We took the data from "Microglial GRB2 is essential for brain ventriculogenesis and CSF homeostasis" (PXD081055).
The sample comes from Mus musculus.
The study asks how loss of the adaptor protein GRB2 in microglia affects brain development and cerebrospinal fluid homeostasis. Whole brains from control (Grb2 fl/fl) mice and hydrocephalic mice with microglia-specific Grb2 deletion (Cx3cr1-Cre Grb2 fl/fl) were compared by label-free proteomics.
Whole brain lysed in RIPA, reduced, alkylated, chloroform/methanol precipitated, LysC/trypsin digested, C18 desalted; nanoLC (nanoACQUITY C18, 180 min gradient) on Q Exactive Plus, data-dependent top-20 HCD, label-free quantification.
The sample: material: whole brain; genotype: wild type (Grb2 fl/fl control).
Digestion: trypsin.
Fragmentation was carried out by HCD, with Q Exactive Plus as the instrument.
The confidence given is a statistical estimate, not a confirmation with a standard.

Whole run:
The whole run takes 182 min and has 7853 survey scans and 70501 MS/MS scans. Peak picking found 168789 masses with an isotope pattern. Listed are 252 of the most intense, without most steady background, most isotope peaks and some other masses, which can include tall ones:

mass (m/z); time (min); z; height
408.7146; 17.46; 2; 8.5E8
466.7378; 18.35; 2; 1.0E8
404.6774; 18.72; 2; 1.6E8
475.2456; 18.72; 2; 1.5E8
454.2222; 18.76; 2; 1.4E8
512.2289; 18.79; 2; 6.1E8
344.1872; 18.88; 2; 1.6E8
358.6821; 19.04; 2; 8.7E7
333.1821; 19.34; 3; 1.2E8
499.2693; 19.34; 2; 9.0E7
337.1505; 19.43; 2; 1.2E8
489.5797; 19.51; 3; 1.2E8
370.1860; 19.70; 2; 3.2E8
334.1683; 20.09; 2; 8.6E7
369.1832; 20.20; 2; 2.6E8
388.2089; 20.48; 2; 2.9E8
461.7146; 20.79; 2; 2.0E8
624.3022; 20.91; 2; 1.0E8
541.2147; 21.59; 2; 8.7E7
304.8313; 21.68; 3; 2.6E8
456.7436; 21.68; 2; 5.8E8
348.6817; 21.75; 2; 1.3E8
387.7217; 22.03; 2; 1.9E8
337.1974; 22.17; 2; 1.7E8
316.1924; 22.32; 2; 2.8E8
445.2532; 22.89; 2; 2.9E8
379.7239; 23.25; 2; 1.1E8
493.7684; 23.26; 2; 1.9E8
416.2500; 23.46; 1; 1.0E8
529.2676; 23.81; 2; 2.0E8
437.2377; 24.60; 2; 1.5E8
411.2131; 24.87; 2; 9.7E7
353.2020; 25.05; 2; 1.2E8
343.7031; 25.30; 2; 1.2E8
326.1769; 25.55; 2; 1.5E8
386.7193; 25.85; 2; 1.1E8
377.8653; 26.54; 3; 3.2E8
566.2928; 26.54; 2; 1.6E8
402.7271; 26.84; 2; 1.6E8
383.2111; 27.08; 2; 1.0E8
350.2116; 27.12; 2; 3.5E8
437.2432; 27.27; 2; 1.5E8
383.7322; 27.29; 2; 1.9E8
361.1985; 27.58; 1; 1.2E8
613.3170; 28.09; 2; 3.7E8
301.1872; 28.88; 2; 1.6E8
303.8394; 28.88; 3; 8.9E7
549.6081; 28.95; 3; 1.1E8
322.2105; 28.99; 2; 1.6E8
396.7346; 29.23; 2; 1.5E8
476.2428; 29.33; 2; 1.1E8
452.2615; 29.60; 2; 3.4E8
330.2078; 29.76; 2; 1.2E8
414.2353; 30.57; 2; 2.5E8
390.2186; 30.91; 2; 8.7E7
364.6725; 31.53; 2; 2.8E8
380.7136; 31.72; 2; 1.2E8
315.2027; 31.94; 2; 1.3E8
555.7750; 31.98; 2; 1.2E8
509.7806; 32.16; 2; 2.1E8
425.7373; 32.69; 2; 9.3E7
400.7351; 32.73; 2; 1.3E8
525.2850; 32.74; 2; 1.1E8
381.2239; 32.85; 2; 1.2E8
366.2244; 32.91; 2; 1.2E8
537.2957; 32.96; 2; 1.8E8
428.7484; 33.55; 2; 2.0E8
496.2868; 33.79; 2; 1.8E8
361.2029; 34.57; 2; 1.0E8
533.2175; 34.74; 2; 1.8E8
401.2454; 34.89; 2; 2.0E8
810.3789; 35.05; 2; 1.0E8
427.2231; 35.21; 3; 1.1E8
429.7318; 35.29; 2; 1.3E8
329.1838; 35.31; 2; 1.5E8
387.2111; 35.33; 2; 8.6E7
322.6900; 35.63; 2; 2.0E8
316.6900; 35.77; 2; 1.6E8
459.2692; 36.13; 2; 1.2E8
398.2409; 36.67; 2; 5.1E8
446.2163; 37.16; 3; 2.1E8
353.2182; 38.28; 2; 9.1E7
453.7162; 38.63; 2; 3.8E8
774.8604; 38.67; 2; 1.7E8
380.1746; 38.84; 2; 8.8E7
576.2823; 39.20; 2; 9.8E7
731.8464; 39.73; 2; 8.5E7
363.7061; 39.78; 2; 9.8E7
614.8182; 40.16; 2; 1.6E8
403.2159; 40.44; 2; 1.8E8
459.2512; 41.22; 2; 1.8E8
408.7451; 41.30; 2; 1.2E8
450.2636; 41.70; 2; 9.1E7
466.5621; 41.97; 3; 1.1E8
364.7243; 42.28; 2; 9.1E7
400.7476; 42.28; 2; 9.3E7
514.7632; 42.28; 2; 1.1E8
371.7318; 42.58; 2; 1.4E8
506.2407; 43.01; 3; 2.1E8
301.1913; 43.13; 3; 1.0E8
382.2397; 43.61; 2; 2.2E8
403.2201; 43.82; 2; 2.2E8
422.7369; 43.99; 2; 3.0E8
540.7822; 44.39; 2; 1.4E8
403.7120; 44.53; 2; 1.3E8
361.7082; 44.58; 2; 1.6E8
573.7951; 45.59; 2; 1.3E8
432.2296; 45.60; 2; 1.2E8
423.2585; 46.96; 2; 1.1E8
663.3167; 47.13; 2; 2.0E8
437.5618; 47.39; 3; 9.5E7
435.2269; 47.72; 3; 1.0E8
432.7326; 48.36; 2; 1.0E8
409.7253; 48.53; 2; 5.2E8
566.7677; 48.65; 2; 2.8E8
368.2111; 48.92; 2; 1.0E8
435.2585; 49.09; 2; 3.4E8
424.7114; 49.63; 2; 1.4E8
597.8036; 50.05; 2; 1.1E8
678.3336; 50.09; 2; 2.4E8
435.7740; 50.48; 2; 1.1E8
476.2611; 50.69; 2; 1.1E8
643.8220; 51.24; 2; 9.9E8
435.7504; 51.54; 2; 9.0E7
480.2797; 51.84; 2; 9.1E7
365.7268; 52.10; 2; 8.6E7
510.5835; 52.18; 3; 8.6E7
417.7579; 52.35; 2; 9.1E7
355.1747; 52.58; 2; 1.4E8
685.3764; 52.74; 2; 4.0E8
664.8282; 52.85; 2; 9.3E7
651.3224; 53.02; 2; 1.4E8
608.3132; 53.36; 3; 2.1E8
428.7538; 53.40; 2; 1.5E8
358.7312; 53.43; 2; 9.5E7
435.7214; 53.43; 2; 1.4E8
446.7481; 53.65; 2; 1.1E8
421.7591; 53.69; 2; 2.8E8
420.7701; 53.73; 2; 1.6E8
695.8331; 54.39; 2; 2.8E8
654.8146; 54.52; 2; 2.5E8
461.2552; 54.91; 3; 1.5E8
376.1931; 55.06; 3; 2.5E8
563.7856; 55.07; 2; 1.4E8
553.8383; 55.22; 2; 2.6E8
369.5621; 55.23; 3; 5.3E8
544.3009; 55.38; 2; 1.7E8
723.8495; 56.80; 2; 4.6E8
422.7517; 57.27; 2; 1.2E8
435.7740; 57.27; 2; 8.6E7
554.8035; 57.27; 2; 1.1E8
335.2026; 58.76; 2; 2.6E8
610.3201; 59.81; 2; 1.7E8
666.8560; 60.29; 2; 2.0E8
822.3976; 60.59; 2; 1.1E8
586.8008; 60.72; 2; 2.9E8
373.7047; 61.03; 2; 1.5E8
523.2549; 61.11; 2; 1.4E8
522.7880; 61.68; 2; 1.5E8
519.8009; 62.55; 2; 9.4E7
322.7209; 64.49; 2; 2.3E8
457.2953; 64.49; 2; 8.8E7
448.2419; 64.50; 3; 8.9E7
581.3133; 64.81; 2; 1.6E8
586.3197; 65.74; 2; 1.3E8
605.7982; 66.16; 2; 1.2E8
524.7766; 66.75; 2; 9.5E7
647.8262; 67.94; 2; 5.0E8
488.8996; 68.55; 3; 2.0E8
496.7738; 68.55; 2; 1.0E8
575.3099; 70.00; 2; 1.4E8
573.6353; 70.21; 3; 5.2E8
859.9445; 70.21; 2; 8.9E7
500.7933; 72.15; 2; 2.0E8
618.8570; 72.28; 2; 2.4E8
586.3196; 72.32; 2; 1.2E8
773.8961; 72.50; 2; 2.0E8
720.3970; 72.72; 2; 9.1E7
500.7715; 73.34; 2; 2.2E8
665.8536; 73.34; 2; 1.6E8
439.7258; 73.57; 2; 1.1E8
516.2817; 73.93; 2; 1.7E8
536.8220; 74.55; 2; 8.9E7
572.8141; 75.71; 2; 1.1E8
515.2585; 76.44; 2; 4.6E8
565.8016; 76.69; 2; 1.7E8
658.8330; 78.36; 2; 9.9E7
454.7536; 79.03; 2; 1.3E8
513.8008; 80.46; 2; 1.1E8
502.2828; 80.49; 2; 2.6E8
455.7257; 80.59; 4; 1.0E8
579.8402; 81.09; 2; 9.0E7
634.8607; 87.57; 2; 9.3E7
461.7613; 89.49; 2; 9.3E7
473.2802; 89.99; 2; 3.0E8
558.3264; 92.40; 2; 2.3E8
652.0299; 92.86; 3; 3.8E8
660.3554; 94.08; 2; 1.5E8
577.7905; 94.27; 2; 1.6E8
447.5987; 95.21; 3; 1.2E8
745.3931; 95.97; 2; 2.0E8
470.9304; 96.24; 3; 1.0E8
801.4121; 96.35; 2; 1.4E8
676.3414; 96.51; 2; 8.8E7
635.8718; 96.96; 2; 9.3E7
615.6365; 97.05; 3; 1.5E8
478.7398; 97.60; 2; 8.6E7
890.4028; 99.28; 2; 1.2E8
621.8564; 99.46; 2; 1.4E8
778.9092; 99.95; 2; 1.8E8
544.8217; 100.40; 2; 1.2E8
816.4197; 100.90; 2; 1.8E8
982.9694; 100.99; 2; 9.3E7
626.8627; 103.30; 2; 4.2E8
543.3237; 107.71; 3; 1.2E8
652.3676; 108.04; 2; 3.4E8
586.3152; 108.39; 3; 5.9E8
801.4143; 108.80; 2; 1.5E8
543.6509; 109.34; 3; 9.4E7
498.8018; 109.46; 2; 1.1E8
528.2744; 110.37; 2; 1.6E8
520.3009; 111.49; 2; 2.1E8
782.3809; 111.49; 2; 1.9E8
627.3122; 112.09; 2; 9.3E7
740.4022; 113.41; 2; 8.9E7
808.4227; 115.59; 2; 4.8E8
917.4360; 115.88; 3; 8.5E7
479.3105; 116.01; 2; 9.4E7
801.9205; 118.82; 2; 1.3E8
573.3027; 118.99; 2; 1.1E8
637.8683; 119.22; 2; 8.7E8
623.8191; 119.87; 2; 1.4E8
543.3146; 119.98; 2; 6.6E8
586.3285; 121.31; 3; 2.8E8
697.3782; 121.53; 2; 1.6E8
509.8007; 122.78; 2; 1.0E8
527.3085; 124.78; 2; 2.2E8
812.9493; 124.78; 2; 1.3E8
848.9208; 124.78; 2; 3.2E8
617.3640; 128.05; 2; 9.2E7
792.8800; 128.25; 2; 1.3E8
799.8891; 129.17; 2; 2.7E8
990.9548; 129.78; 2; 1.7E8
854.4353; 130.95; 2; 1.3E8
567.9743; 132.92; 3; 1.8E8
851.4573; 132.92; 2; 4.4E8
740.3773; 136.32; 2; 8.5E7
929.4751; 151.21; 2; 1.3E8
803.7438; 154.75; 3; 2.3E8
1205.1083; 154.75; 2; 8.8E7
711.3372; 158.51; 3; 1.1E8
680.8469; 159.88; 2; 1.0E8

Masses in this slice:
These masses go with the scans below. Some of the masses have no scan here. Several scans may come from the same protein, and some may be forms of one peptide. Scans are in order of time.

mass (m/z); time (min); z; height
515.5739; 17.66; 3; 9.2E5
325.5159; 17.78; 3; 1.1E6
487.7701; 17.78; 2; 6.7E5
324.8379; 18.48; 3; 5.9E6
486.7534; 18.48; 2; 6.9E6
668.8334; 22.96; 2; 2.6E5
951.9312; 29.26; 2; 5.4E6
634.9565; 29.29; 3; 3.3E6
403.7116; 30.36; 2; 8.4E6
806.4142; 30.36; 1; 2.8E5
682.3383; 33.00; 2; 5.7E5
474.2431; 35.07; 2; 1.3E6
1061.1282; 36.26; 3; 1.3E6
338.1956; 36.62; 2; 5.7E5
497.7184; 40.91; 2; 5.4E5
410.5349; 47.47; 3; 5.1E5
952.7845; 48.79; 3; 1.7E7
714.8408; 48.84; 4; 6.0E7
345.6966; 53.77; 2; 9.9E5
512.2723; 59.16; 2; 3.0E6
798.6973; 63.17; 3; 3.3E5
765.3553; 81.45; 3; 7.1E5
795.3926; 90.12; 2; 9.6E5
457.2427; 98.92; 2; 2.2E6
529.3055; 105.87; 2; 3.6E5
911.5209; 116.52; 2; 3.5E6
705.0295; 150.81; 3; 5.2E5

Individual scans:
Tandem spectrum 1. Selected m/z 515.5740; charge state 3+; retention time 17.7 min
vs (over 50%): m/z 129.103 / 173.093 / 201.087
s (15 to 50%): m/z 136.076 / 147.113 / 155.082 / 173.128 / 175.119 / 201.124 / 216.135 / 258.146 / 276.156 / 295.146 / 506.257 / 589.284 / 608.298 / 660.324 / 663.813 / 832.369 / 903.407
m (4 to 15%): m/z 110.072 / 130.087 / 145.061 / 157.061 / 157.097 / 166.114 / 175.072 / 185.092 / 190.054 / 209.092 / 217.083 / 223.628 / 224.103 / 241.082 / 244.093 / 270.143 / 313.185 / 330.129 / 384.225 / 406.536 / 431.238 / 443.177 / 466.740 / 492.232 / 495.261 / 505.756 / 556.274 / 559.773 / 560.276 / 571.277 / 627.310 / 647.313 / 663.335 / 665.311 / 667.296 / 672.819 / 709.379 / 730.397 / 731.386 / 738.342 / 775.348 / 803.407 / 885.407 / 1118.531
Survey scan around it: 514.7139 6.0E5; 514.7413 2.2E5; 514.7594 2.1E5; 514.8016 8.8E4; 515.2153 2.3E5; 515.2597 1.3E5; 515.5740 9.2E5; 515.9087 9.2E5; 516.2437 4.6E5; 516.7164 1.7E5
Ion assignments:
- 147.113: y1
- 276.156: y2
- 492.232: y4
- 589.284: y5
- 295.146: y5²⁺
- 660.324: y6
- 775.348: y7
- 832.369: y8
- 903.407: y9
- 1118.531: y11
- 559.773: y11²⁺
- 608.298: y12²⁺
- 672.819: y13²⁺
- 201.087: b2
- 330.129: b3
- 129.103: y1-H2O
- 130.087: y1-NH3
- 258.146: y2-H2O
- 571.277: y5-H2O
- 663.813: y13-H2O²⁺
- 173.093: a2
- 157.097: int. PS-CO
- 185.092: int. PS
- 216.135: int. SK
- 217.083: int. SE
- 244.093: int. AGD
- 313.185: int. PSK
- 384.225: int. PSKA
- 443.177: int. EEPS
- 556.274: int. PSKAGD
- 560.276: y11²⁺ iso1
ID: AEEPSKAGDAPSEEK - firm, 99%
From: Neuromodulin (Gap43, P06837)

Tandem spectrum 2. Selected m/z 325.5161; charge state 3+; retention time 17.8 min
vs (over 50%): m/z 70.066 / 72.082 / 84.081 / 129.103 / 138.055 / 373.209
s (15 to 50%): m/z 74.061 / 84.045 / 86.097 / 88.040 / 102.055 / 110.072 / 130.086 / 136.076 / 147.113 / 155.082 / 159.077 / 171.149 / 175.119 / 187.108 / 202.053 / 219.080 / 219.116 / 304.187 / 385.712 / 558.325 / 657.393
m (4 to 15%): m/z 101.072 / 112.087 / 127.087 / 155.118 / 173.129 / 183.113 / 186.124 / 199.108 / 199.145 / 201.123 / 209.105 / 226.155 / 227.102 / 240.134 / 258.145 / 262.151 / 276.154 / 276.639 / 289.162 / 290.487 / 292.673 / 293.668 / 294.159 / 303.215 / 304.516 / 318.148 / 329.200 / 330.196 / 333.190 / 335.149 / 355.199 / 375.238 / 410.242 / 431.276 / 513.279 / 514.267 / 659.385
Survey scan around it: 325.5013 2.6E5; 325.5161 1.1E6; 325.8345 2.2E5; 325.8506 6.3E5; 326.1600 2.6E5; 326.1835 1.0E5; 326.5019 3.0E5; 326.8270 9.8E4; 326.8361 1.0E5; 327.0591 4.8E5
Ion assignments:
- 147.113: y1
- 74.061: y1²⁺
- 276.154: y2
- 373.209: y3
- 187.108: y3²⁺
- 558.325: y5
- 657.393: y6
- 329.200: y6²⁺
- 219.080: b2
- 318.148: b3
- 129.103: y1-H2O
- 130.086: y1-NH3
- 258.145: y2-H2O
- 355.199: y3-H2O
- 155.082: b2-CH4SO
- 410.242: b5-CH4SO
- 70.066: imm(P)
- 72.082: imm(V)
- 84.045: imm(E-H2O)
- 84.081: imm(K-NH3)
- 102.055: imm(E)
ID: AM[Oxidation]VVGKPEK - firm, 99%
From: Haloacid dehalogenase-like hydrolase domain-containing protein 2 (Hdhd2, Q3UGR5)

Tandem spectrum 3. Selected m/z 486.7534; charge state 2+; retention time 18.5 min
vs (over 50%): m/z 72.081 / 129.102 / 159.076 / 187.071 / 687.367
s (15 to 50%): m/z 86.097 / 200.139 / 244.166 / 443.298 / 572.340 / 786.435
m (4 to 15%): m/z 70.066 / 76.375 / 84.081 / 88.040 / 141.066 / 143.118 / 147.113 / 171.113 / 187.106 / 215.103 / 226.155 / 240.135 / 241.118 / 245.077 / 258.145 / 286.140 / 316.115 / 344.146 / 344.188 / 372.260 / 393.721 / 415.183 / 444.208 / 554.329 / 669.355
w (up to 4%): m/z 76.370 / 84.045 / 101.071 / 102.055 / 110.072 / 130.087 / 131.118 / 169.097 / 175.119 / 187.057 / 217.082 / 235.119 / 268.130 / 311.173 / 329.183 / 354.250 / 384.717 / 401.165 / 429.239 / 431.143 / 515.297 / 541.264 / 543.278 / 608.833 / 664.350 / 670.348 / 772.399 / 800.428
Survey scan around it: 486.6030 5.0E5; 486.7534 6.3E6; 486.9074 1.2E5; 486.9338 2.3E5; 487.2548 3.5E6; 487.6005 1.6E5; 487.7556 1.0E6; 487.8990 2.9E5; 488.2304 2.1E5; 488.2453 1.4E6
Ion assignments:
- 147.113: y1
- 244.166: y2
- 372.260: y3
- 443.298: y4
- 572.340: y5
- 687.367: y6
- 344.188: y6²⁺
- 786.435: y7
- 393.721: y7²⁺
- 429.239: y8²⁺
- 187.071: b2
- 286.140: b3
- 401.165: b4
- 129.102: y1-H2O
- 130.087: y1-NH3
- 226.155: y2-H2O
- 354.250: y3-H2O
- 554.329: y5-H2O
- 669.355: y6-H2O
- 384.717: y7-H2O²⁺
- 268.130: b3-H2O
- 88.040: a1
- 159.076: a2
- 258.145: a3
- 143.118: int. AV-CO
- 171.113: int. AV
- 187.106: int. VD-CO
- 200.139: int. AK
- 215.103: int. VD
- 217.082: int. DE-CO
- 245.077: int. DE
- 311.173: int. EAK-H2O
- 316.115: int. DEA
- 329.183: int. EAK
- 344.146: int. VDE
- 415.183: int. AVDE
- 444.208: int. DEAK
- 70.066: imm(P)
- 72.081: imm(V)
- 84.045: imm(E-H2O)
- 84.081: imm(K-NH3)
- 102.055: imm(E)
ID: DAVDEAKPK - firm, 99%
From: Neuromodulin (Gap43, P06837)

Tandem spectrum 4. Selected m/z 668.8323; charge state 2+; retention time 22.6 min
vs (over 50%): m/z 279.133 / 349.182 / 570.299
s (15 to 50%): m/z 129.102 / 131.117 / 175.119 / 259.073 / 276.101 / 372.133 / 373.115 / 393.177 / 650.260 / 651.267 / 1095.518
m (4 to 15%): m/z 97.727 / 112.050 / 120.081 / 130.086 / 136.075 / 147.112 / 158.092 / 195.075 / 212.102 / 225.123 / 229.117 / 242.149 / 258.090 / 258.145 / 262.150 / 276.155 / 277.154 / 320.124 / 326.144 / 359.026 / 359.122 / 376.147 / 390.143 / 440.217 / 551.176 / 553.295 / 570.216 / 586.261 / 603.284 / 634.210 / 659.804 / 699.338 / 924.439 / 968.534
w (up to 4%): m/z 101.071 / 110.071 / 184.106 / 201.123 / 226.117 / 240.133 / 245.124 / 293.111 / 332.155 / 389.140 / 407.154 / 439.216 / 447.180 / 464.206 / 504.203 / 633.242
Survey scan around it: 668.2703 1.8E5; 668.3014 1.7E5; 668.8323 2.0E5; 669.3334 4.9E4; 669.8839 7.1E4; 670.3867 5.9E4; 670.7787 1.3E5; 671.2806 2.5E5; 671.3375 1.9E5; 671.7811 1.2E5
Ion assignments:
- 175.119: y1
- 262.150: y2
- 570.299: y5
- 699.338: y6
- 924.439: y8
- 1095.518: y11
- 242.149: b2
- 158.092: y1-NH3
- 245.124: y2-NH3
- 603.284: y12-H2O²⁺
- 225.123: b2-NH3
- 212.102: int. GGP
- 101.071: imm(Q)
ID: LQGGGPQEPPNSR - firm, 99%
From: a variant or close relative of Kinesin light chain 2 (Klc2, O88448)

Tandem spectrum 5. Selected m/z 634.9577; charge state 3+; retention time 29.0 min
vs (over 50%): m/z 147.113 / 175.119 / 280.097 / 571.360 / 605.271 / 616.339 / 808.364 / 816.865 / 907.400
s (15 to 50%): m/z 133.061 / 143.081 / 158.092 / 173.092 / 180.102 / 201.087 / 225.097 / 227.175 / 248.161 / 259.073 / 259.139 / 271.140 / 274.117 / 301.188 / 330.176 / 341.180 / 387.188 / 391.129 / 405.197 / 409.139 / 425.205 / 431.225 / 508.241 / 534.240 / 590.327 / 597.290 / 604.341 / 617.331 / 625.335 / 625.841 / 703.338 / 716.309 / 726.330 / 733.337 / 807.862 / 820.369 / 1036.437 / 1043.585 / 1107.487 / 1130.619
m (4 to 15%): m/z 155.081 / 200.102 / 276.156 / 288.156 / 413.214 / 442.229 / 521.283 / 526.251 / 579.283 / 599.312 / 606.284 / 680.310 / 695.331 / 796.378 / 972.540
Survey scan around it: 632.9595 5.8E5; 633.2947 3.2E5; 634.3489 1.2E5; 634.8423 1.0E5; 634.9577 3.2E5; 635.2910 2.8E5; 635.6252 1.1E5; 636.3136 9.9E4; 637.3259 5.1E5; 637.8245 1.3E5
Ion assignments:
- 147.113: y1
- 276.156: y2
- 405.197: y3
- 534.240: y4
- 733.337: y6
- 820.369: y7
- 907.400: y8
- 1036.437: y9
- 1107.487: y10
- 816.865: y15²⁺
- 143.081: b2
- 271.140: b3
- 695.331: b7
- 796.378: b8
- 387.188: y3-H2O
- 716.309: y6-NH3
- 807.862: y15-H2O²⁺
- 425.205: int. PPTE
- 526.251: int. PPTET
- 597.290: int. PPTETA
- 808.364: y15-H2O²⁺ iso1
ID: AAQPPTETAESSQAEEEK - firm, 99%
From: Neuromodulin (Gap43, P06837)

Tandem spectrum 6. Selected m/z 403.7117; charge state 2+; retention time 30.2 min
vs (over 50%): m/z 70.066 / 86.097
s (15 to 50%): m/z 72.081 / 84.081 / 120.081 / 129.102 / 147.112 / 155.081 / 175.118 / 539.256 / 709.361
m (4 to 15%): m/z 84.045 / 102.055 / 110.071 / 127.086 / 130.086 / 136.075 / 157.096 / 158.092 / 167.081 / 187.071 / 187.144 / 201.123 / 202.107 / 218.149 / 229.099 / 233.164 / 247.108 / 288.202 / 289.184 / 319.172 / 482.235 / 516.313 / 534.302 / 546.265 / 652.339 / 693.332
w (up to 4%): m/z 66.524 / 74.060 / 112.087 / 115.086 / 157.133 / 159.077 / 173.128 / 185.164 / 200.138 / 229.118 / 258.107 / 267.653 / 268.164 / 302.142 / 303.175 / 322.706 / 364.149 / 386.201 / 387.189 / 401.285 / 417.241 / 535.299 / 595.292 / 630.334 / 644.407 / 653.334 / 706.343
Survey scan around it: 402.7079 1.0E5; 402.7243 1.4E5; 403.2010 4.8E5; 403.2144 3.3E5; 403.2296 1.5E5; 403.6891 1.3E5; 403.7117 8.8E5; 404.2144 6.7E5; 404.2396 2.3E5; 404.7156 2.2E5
Ion assignments:
- 175.118: y1
- 319.172: y3
- 482.235: y4
- 539.256: y5
- 652.339: y6
- 709.361: y7
- 155.081: b2
- 268.164: b3
- 158.092: y1-NH3
- 302.142: y3-NH3
- 127.086: a2
- 70.066: imm(P)
- 86.097: imm(L/I)
- 112.087: imm(R-NH3)
- 136.075: imm(Y)
ID: PGLGYGSR - firm, 99%
From: Glutathione S-transferase 3, mitochondrial (Mgst3, Q9CPU4)

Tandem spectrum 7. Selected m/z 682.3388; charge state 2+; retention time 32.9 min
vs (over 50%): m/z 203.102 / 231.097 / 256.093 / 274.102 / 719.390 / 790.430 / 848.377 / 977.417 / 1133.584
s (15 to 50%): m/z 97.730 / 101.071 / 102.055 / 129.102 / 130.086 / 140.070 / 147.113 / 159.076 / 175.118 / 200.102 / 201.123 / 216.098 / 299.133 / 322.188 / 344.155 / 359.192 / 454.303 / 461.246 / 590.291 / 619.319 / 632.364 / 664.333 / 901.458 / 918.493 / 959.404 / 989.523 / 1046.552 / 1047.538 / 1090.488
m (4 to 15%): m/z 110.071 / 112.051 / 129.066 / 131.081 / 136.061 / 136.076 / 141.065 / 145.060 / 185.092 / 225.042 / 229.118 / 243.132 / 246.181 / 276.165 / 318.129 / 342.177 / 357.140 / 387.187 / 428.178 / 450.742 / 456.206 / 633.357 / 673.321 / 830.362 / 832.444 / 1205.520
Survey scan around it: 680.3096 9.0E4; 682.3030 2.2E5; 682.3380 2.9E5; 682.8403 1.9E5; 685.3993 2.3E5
Ion assignments:
- 147.113: y1
- 246.181: y2
- 632.364: y6
- 719.390: y7
- 790.430: y8
- 918.493: y9
- 989.523: y10
- 1046.552: y11
- 1133.584: y12
- 231.097: b2
- 318.129: b3
- 129.102: y1-H2O
- 130.086: y1-NH3
- 901.458: y9-NH3
- 450.742: y9-H2O²⁺
- 357.140: b4-H2O
- 428.178: b5-H2O
- 203.102: a2
- 129.066: int. GA
- 131.081: int. AS-CO
- 141.065: int. AS-H2O
- 145.060: int. SG
- 159.076: int. AS
- 200.102: int. AQ
- 216.098: int. SGA
- 243.132: int. EL
- 256.093: int. ESG-H2O
- 274.102: int. ESG
- 344.155: int. SGAQ
- 387.187: int. GSEL
- 101.071: imm(Q)
- 102.055: imm(E)
ID: TESGAQASGSELVK - firm, 99%
From: Dedicator of cytokinesis protein 9 (Dock9, Q8BIK4)

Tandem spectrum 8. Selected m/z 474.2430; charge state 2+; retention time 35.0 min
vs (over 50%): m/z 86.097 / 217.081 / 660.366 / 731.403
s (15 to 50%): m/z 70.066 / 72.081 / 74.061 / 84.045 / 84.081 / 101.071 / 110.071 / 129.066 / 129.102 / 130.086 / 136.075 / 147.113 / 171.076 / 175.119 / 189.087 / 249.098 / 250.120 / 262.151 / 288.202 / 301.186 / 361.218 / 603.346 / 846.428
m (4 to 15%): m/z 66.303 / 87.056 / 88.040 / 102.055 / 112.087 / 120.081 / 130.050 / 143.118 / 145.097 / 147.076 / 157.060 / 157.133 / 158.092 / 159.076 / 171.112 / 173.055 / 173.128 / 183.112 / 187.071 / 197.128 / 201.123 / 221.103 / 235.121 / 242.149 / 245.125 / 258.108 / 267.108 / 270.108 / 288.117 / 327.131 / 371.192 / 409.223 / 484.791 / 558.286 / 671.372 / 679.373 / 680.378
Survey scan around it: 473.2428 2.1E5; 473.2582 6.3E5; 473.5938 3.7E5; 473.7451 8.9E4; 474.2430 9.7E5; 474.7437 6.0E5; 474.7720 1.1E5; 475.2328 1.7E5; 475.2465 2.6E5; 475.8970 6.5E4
Ion assignments:
- 175.119: y1
- 262.151: y2
- 361.218: y3
- 603.346: y5
- 660.366: y6
- 731.403: y7
- 846.428: y8
- 217.081: b2
- 288.117: b3
- 158.092: y1-NH3
- 245.125: y2-NH3
- 270.108: b3-H2O
- 327.131: b4-H2O
- 74.061: a1
- 189.087: a2
- 101.071: int. AG-CO
- 129.066: int. AG
- 159.076: int. DA-CO
- 187.071: int. DA
- 258.108: int. AGE
- 371.192: int. AGEL
- 72.081: imm(V)
- 84.045: imm(E-H2O)
- 86.097: imm(L/I)
- 88.040: imm(D)
- 102.055: imm(E)
- 112.087: imm(R-NH3)
ID: TDAGELVSR - firm, 99%
From: Calcium uptake protein 3, mitochondrial (Micu3, Q9CTY5)

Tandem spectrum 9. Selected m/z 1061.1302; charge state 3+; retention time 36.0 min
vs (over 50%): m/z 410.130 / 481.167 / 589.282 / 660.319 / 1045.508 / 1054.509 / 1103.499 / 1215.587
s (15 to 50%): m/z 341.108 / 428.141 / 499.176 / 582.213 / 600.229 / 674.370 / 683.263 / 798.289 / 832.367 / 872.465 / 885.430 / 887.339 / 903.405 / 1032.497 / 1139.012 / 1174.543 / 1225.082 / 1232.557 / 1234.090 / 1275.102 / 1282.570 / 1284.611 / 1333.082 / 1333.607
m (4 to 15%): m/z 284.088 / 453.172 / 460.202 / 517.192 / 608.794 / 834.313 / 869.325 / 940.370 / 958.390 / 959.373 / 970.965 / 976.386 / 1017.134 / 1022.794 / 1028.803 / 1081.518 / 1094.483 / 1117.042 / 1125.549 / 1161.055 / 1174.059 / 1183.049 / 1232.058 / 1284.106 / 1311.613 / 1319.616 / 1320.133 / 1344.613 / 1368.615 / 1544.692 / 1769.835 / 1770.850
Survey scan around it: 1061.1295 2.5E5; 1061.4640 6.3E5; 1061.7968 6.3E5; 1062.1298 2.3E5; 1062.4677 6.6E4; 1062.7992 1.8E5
Compared with scan 1, the neutral mass is about 1636.67 Da heavier. Recurring here: that scan's y5, y6, y8 and y9.
Ion assignments:
- 589.282: y5
- 660.319: y6
- 832.367: y8
- 903.405: y9
- 1215.587: y12
- 1344.613: y13
- 1544.692: y15
- 1769.835: y17
- 885.430: y17²⁺
- 1103.499: y21²⁺
- 1139.012: y22²⁺
- 1174.543: y23²⁺
- 1232.058: y24²⁺
- 1282.570: y25²⁺
- 1333.082: y26²⁺
- 1368.615: y27²⁺
- 517.192: b6
- 834.313: b9
- 976.386: b11
- 1054.509: y21-H3PO4²⁺
- 1094.483: y21-H2O²⁺
- 1125.549: y23-H3PO4²⁺
- 1183.049: y24-H3PO4²⁺
- 1284.106: y26-H3PO4²⁺
- 1319.616: y27-H3PO4²⁺
- 284.088: b3-H2O
- 341.108: b4-H2O
- 428.141: b5-H2O
- 499.176: b6-H2O
- 600.229: b7-H2O
- 887.339: b10-H2O
- 1284.611: y26-H3PO4²⁺ iso1
- 1770.850: y17 iso1
ID: EGDGSATTDAAPATS[Phospho]PKAEEPSKAGDAPSEEK - fair, 75%; EGDGSATTDAAPAT[Phospho]SPKAEEPSKAGDAPSEEK - speculative, 15%
These differ only in where the modification sits.
From: Neuromodulin (Gap43, P06837)

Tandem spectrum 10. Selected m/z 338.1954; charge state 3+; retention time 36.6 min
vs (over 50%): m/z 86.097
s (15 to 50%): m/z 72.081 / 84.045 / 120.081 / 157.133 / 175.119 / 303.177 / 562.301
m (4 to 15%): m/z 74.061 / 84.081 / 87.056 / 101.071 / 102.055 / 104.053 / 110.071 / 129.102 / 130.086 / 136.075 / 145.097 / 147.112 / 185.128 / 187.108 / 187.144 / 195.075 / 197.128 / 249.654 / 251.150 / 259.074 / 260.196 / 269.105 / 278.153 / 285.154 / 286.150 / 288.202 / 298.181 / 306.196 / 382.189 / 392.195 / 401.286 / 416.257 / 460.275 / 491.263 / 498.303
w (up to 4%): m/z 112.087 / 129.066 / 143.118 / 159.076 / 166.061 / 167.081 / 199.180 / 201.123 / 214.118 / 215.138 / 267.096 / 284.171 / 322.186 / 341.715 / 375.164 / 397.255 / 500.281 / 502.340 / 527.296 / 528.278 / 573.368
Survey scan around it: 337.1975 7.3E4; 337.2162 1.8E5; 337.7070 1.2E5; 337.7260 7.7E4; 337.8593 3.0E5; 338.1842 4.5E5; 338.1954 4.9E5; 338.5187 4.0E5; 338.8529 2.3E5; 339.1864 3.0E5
Ion assignments:
- 147.112: y1
- 74.061: y1²⁺
- 260.196: y2
- 498.303: y4
- 249.654: y4²⁺
- 306.196: y5²⁺
- 341.715: y6²⁺
- 129.102: y1-H2O
- 130.086: y1-NH3
- 87.056: a1
- 322.186: int. AIH
- 72.081: imm(V)
- 84.081: imm(K-NH3)
- 86.097: imm(L/I)
- 110.071: imm(H)
ID: NDVAIHTLK isolated at M+2 - fair, 65%; none of these - speculative, 35%
From: T-cell immunomodulatory protein (Itfg1, Q99KW9), if the peptide is right

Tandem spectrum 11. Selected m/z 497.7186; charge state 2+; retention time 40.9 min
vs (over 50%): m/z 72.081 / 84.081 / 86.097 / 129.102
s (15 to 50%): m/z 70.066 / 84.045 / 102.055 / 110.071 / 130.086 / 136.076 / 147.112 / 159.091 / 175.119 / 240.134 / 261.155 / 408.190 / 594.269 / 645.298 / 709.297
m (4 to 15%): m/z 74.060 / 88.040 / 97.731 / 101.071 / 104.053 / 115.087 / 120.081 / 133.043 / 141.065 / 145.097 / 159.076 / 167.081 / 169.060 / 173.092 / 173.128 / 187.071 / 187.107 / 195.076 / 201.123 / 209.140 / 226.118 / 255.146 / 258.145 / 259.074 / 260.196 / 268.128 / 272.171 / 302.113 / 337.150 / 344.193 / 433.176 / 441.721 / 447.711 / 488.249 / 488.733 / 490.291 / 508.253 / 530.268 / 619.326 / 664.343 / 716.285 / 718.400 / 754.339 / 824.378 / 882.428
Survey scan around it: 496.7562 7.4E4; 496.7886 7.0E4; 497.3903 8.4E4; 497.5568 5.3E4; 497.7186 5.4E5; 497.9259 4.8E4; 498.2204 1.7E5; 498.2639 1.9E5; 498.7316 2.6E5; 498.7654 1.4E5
Ion assignments:
- 147.112: y1
- 261.155: y2
- 408.190: y3
- 594.269: y4
- 709.297: y5
- 187.071: b2
- 129.102: y1-H2O
- 130.086: y1-NH3
- 344.193: y3-CH4SO
- 530.268: y4-CH4SO
- 645.298: y5-CH4SO
- 169.060: b2-H2O
- 268.128: b3-H2O
- 102.055: a1
- 159.076: a2
- 258.145: a3
- 72.081: imm(V)
- 84.045: imm(E-H2O)
- 84.081: imm(K-NH3)
- 88.040: imm(D)
- 104.053: imm(M)
- 159.091: imm(W)
ID: EGVDWM[Oxidation]NK - firm, 99%
From: NADH dehydrogenase [ubiquinone] flavoprotein 1, mitochondrial (Ndufv1, Q91YT0)

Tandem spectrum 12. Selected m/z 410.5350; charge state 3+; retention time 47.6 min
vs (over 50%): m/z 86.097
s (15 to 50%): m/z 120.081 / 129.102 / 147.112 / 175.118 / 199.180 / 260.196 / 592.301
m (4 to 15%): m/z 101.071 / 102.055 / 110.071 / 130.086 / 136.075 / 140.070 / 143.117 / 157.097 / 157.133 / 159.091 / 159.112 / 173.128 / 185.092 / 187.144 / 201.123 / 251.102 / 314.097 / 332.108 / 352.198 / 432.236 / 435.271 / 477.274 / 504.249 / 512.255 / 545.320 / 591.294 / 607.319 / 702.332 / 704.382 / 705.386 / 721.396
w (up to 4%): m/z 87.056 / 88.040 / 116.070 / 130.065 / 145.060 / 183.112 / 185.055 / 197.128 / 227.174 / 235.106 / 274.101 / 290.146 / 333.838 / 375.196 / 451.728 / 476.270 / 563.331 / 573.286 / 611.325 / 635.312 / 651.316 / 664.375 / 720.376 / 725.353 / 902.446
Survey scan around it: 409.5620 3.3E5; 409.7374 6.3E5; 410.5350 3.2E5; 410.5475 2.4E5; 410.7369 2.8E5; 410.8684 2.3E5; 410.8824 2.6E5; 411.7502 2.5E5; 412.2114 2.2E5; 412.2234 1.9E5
Ion assignments:
- 175.118: y1
- 573.286: y4
- 702.332: y5
- 902.446: y7
- 451.728: y7²⁺
- 333.838: y8³⁺
- 102.055: a1
- 86.097: imm(L/I)
- 87.056: imm(N)
- 110.071: imm(H)
- 120.081: imm(F)
ID: ETPSIENHFR - fair, 65%; none of these - speculative, 35%
From: Mitochondrial protein C2orf69 homolog (Q9D9H8), if the peptide is right

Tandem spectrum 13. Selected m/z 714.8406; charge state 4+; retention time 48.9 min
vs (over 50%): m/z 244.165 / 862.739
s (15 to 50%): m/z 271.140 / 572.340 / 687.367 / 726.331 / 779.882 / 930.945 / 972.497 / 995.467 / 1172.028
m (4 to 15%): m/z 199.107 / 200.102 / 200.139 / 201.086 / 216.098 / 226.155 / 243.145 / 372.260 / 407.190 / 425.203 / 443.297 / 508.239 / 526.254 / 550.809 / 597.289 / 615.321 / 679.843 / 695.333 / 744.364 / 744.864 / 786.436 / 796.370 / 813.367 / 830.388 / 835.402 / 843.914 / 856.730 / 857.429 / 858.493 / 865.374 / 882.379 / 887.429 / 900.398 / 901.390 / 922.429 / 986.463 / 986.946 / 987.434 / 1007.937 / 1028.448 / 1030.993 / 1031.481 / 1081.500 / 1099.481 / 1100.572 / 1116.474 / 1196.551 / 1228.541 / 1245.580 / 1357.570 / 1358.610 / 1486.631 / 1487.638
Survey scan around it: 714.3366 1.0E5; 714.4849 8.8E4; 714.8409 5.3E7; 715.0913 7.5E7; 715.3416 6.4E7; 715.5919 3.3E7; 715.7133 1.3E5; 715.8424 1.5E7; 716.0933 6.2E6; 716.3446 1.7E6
Relative to scan 3, the neutral mass is about 1883.84 Da heavier. Shared peaks include that scan's y2, y3, y4, y5, y6 and y7.
Ion assignments:
- 244.165: y2
- 372.260: y3
- 443.297: y4
- 572.340: y5
- 687.367: y6
- 786.436: y7
- 972.497: y9
- 615.321: y11²⁺
- 679.843: y12²⁺
- 744.364: y13²⁺
- 779.882: y14²⁺
- 843.914: y15²⁺
- 887.429: y16²⁺
- 930.945: y17²⁺
- 995.467: y18²⁺
- 1030.993: y19²⁺
- 1081.500: y20²⁺
- 1196.551: y22²⁺
- 830.388: y23³⁺
- 862.739: y24³⁺
- 271.140: b3
- 695.333: b7
- 226.155: y2-H2O
- 835.402: y15-NH3²⁺
- 922.429: y17-NH3²⁺
- 986.463: y18-H2O²⁺
- 986.946: y18-NH3²⁺
- 243.145: a3
- 199.107: int. PT
- 200.102: int. AQ
- 200.139: int. AK
- 201.086: int. AE
- 216.098: int. SQ
- 425.203: int. PPTE
- 526.254: int. PPTET
- 597.289: int. PPTETA
- 744.864: y13²⁺ iso1
ID: AAQPPTETAESSQAEEEKDAVDEAKPK - firm, 99%
From: Neuromodulin (Gap43, P06837)

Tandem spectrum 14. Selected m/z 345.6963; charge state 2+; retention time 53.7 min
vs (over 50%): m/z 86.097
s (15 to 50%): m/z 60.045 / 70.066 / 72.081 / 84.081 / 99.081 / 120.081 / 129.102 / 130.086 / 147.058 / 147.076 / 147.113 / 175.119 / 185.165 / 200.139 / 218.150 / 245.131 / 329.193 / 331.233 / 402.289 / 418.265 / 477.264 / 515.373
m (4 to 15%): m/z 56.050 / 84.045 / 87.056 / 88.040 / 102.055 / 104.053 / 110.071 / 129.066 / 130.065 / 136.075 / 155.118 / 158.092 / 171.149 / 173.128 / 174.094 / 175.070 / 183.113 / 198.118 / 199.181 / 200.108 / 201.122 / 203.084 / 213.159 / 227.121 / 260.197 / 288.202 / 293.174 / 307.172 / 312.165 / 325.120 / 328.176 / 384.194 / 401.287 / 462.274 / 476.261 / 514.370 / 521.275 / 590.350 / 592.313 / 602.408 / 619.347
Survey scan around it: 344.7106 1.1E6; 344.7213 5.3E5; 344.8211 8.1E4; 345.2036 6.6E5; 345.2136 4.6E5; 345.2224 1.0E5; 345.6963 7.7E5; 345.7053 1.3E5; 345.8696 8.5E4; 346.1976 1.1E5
Ion assignments:
- 147.113: y1
- 218.150: y2
- 331.233: y3
- 418.265: y4
- 175.070: b2
- 129.102: y1-H2O
- 130.086: y1-NH3
- 200.139: y2-H2O
- 201.122: y2-NH3
- 60.045: a1
- 147.076: a2
- 70.066: imm(P)
- 84.081: imm(K-NH3)
- 86.097: imm(L/I)
ID: SSPSLAK isolated at M+1 - fair, 80%; none of these - speculative, 20%

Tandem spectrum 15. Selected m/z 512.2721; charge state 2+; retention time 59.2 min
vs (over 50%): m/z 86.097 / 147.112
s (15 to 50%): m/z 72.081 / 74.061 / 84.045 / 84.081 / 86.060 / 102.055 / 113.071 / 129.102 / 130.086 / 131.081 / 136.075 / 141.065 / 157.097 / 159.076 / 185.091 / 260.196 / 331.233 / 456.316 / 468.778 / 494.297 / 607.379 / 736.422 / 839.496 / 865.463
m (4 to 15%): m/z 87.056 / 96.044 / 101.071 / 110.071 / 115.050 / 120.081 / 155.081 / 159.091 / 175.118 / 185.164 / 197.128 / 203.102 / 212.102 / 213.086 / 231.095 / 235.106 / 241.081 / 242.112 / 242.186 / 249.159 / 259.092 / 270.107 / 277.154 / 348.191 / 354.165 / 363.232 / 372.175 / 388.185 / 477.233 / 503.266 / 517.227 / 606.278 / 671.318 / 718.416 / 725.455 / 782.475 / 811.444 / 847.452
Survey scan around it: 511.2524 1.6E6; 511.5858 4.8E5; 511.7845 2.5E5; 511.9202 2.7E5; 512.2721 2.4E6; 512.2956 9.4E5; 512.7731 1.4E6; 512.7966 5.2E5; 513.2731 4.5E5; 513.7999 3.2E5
Ion assignments:
- 147.112: y1
- 260.196: y2
- 331.233: y3
- 494.297: y4
- 607.379: y5
- 736.422: y6
- 865.463: y7
- 159.076: b2
- 129.102: y1-H2O
- 130.086: y1-NH3
- 242.186: y2-H2O
- 718.416: y6-H2O
- 847.452: y7-H2O
- 141.065: b2-H2O
- 270.107: b3-H2O
- 131.081: a2
- 503.266: prec-H2O²⁺
- 203.102: int. TE-CO
- 213.086: int. TE-H2O
- 231.095: int. TE
- 235.106: int. YA
- 241.081: int. EE-H2O
- 249.159: int. LY-CO
- 259.092: int. EE
- 277.154: int. LY
- 348.191: int. LYA
- 354.165: int. EEL-H2O
- 372.175: int. EEL
- 477.233: int. ELYA
- 74.061: imm(T)
- 84.045: imm(E-H2O)
- 84.081: imm(K-NH3)
- 86.097: imm(L/I)
- 102.055: imm(E)
- 136.075: imm(Y)
ID: GTEELYAIK - firm, 99%
From: Protein kinase C alpha type (Prkca, P20444)

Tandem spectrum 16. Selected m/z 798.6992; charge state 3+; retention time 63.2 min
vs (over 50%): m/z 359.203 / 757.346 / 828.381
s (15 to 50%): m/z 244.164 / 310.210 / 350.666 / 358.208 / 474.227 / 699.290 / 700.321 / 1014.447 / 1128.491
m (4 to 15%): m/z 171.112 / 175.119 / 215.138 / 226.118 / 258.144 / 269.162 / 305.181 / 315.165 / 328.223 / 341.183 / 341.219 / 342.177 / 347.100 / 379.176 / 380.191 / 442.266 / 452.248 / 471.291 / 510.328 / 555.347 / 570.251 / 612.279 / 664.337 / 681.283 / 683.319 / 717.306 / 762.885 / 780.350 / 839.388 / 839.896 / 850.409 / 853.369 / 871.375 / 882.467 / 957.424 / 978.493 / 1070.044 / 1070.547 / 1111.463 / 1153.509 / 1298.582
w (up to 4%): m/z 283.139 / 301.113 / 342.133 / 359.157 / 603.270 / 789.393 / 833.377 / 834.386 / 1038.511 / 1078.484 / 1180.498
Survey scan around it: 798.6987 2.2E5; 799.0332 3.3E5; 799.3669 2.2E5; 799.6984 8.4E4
Ion assignments:
- 175.119: y1
- 359.203: y3
- 474.227: y4
- 603.270: y5
- 700.321: y6
- 350.666: y6²⁺
- 757.346: y7
- 379.176: y7²⁺
- 828.381: y8
- 957.424: y9
- 1014.447: y10
- 1128.491: y11
- 1298.582: y13
- 839.388: y17²⁺
- 258.144: b3
- 315.165: b4
- 717.306: b8
- 871.375: b10
- 1153.509: b13
- 342.177: y3-NH3
- 1111.463: y11-NH3
- 612.279: y12-H2O²⁺
- 570.251: b7-H2O
- 699.290: b8-H2O
- 853.369: b10-H2O
- 1078.484: b12-H2O
- 171.112: int. GI
- 226.118: int. PQ
- 283.139: int. GPQ
- 301.113: int. NGE
- 380.191: int. PGPQ
- 839.896: y17²⁺ iso1
ID: SGIGTGDEPGPQGLNGEAGPEDPSR - firm, 99%
From: Protein phosphatase 1G (Ppm1g, Q61074)

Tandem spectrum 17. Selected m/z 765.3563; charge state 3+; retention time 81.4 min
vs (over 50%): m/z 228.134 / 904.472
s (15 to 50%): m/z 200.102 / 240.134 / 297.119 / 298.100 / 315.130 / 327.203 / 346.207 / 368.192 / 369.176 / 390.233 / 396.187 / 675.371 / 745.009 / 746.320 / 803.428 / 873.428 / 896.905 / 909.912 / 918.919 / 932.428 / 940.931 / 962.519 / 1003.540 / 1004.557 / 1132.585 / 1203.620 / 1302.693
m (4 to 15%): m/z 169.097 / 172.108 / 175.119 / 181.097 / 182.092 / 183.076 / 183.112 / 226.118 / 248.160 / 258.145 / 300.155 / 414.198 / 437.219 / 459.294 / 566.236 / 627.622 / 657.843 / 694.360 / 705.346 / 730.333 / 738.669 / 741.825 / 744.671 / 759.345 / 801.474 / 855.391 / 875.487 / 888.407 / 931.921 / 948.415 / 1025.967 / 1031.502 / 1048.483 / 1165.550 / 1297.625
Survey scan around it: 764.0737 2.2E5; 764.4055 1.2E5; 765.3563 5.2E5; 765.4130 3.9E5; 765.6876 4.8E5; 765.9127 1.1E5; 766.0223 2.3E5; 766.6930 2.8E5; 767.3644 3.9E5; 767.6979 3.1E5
Ion assignments:
- 248.160: y2
- 390.233: y4
- 705.346: y7
- 873.428: y9
- 437.219: y9²⁺
- 940.931: y20²⁺
- 200.102: b2
- 315.130: b3
- 414.198: b4
- 931.921: y20-H2O²⁺
- 932.428: y20-NH3²⁺
- 182.092: b2-H2O
- 183.076: b2-NH3
- 297.119: b3-H2O
- 298.100: b3-NH3
- 396.187: b4-H2O
- 172.108: a2
- 759.345: prec-H2O³⁺
- 240.134: int. PAA
- 300.155: int. TTP
- 369.176: int. PAAE
ID: QADVPAAVTDAAATTPAAEDAATK plus a potassium ion in place of a proton (+37.956 Da), site not determined - tentative, 40%; none of these - tentative, 60%
From: Neuromodulin (Gap43, P06837), if the peptide is right

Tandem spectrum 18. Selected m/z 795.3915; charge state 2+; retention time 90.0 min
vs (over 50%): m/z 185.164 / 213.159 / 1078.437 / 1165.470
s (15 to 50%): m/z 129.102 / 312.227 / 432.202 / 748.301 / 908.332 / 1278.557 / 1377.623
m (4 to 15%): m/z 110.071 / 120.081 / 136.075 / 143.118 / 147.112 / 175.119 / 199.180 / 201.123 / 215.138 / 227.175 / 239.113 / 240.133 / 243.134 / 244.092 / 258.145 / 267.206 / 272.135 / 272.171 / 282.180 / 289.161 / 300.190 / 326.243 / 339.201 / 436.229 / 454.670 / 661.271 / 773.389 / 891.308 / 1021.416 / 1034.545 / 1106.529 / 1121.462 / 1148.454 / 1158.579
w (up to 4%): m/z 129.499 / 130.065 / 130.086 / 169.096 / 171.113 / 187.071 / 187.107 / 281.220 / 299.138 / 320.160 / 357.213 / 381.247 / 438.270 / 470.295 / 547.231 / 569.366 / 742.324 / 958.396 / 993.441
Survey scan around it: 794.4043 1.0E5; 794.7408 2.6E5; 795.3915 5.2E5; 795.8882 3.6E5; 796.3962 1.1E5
Ion assignments:
- 175.119: y1
- 272.171: y2
- 432.202: y3
- 547.231: y4
- 661.271: y5
- 748.301: y6
- 908.332: y7
- 454.670: y7²⁺
- 1021.416: y8
- 1078.437: y9
- 1165.470: y10
- 1278.557: y11
- 1377.623: y12
- 213.159: b2
- 312.227: b3
- 569.366: b6
- 1158.579: b11
- 891.308: y7-NH3
- 1148.454: y10-NH3
- 185.164: a2
- 143.118: int. GL-CO
- 171.113: int. GL
- 201.123: int. LS
- 240.133: int. LSG-H2O
- 258.145: int. LSG
- 282.180: int. VLS-H2O
- 300.190: int. VLS
- 326.243: int. IVL
- 357.213: int. VLSG
ID: VIVLSGLC[Carbamidomethyl]SNDC[Carbamidomethyl]PR - firm, 99%
From: T-cell immunomodulatory protein (Itfg1, Q99KW9)

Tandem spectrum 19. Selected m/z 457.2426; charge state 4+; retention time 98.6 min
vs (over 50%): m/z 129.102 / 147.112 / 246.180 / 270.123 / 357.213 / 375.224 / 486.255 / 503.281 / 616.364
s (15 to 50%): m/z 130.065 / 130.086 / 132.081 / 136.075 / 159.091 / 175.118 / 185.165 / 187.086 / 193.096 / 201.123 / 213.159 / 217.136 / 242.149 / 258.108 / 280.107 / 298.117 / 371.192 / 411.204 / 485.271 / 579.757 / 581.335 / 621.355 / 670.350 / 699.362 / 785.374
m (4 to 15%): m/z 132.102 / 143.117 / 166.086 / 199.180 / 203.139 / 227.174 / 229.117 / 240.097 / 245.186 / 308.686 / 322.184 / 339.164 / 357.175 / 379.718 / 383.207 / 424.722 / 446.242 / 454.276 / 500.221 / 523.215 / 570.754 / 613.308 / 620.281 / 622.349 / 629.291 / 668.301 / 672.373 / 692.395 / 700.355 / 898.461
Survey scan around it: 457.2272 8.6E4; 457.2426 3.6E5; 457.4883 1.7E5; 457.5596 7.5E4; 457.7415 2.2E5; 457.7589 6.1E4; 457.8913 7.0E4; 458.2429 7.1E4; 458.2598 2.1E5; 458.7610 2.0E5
Ion assignments:
- 147.112: y1
- 454.276: y4
- 670.350: y6
- 785.374: y7
- 898.461: y8
- 229.117: b2
- 357.213: b3
- 129.102: y1-H2O
- 130.086: y1-NH3
- 613.308: b11-H2O²⁺
- 201.123: a2
ID: DLKLNNVMLN[Deamidated]SEGHIK - tentative, 50%; DLKLNN[Deamidated]VMLNSEGHIK - speculative, 5%; none of these - tentative, 45%
These differ only in where the modification sits.
From: Protein kinase C alpha type (Prkca, P20444), if the peptide is right

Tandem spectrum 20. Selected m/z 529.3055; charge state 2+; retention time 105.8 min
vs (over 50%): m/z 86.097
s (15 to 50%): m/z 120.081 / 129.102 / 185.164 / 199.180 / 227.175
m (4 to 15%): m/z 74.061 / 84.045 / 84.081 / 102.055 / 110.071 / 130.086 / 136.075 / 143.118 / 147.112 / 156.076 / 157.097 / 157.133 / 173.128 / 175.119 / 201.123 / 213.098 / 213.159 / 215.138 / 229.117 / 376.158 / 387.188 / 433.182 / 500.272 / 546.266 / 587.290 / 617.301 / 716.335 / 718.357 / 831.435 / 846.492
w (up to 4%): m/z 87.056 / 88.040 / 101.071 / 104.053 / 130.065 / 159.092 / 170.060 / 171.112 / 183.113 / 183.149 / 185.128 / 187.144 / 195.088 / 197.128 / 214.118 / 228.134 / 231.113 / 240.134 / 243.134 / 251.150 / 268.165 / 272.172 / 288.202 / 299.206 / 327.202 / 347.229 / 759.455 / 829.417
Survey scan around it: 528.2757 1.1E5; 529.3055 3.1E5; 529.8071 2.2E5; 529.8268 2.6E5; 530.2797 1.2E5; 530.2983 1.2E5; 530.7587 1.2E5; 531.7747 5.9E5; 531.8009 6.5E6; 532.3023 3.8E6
Ion assignments:
- 156.076: y1
- 213.098: y2
- 376.158: y3
- 433.182: y4
- 546.266: y5
- 617.301: y6
- 718.357: y7
- 831.435: y8
- 227.175: b2
- 195.088: y2-H2O
- 199.180: a2
- 143.118: int. IG-CO
- 157.133: int. AI-CO
- 171.112: int. IG
- 185.128: int. AI
- 187.144: int. LT-CO
- 197.128: int. LT-H2O
- 215.138: int. LT
- 74.061: imm(T)
- 86.097: imm(L/I)
- 110.071: imm(H)
- 136.075: imm(Y)
ID: LLLTAIGYGH - firm, 99%
From: Ubiquitin carboxyl-terminal hydrolase 9X (Usp9x, P70398)

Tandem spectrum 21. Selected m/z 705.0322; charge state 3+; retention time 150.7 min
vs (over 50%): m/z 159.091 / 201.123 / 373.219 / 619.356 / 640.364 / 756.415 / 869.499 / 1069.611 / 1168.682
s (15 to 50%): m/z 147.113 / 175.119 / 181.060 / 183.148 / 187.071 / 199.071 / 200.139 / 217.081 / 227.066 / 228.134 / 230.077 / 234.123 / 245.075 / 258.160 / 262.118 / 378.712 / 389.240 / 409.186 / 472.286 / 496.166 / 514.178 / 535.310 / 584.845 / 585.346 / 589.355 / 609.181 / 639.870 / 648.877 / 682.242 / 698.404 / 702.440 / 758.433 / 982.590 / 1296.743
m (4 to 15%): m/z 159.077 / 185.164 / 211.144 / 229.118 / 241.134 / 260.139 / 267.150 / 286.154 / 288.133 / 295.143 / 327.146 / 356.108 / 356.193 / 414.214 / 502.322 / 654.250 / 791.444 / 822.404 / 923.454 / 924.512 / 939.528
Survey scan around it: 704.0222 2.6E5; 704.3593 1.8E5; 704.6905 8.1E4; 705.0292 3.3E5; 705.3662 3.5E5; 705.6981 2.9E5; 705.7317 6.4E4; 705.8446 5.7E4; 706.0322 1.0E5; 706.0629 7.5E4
Ion assignments:
- 175.119: y1
- 373.219: y3
- 472.286: y4
- 619.356: y5
- 756.415: y6
- 378.712: y6²⁺
- 869.499: y7
- 982.590: y8
- 1069.611: y9
- 535.310: y9²⁺
- 1168.682: y10
- 584.845: y10²⁺
- 1296.743: y11
- 648.877: y11²⁺
- 698.404: y12²⁺
- 791.444: y13²⁺
- 245.075: b2
- 258.160: y2-H2O
- 356.193: y3-NH3
- 228.134: y4-NH3²⁺
- 639.870: y11-H2O²⁺
- 640.364: y11-NH3²⁺
- 227.066: b2-H2O
- 356.108: b3-H2O
- 514.178: b5-H2O
- 217.081: a2
- 159.077: int. GT
- 187.071: int. EG
- 201.123: int. SL
- 260.139: int. TW-CO
- 286.154: int. WV
- 288.133: int. TW
- 414.214: int. WVQ
- 159.091: imm(W)
- 585.346: y10²⁺ iso1
ID: EDEGTWVQVSLLHFVPTR - firm, 99%
From: Myelin-associated glycoprotein (Mag, P20917)

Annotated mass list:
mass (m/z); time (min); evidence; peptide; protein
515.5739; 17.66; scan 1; AEEPSKAGDAPSEEK; Gap43
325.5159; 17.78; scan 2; AM[Oxidation]VVGKPEK; Hdhd2
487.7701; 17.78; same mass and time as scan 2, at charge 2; AM[Oxidation]VVGKPEK; Hdhd2
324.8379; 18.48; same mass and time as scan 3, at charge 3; DAVDEAKPK; Gap43
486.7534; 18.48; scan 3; DAVDEAKPK; Gap43
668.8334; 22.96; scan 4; LQGGGPQEPPNSR; a variant or close relative of Klc2
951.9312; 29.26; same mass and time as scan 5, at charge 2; AAQPPTETAESSQAEEEK; Gap43
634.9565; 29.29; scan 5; AAQPPTETAESSQAEEEK; Gap43
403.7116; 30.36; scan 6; PGLGYGSR; Mgst3
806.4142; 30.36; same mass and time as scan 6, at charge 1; PGLGYGSR; Mgst3
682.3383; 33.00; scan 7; TESGAQASGSELVK; Dock9
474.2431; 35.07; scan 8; TDAGELVSR; Micu3
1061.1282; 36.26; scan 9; EGDGSATTDAAPATS[Phospho]PKAEEPSKAGDAPSEEK (site uncertain); Gap43
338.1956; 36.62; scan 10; NDVAIHTLK isolated at M+2 (uncertain); Itfg1, if the peptide is right
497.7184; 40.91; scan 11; EGVDWM[Oxidation]NK; Ndufv1
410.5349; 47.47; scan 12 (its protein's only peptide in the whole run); ETPSIENHFR (uncertain); Mitochondrial protein C2orf69 homolog (Q9D9H8), if the peptide is right (rests on one peptide)
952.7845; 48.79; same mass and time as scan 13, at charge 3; AAQPPTETAESSQAEEEKDAVDEAKPK; Gap43
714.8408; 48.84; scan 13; AAQPPTETAESSQAEEEKDAVDEAKPK; Gap43
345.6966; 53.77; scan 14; SSPSLAK isolated at M+1 (uncertain); -
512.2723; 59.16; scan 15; GTEELYAIK; Prkca
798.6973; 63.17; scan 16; SGIGTGDEPGPQGLNGEAGPEDPSR; Ppm1g
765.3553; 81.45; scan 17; QADVPAAVTDAAATTPAAEDAATK + a potassium ion in place of a proton (+37.956 Da) (site open) (only a guess); Gap43, if the peptide is right
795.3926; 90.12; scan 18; VIVLSGLC[Carbamidomethyl]SNDC[Carbamidomethyl]PR; Itfg1
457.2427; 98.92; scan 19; DLKLNNVMLN[Deamidated]SEGHIK (uncertain); Prkca, if the peptide is right
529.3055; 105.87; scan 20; LLLTAIGYGH; Usp9x
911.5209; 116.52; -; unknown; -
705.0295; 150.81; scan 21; EDEGTWVQVSLLHFVPTR; Mag

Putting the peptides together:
- Scans 1, 3, 5, 9 and 13: 5 peptides of Neuromodulin (Gap43, P06837). These scans cover residues 82-113 and 182-208 of its 227 residues. Scan 17 may belong here too.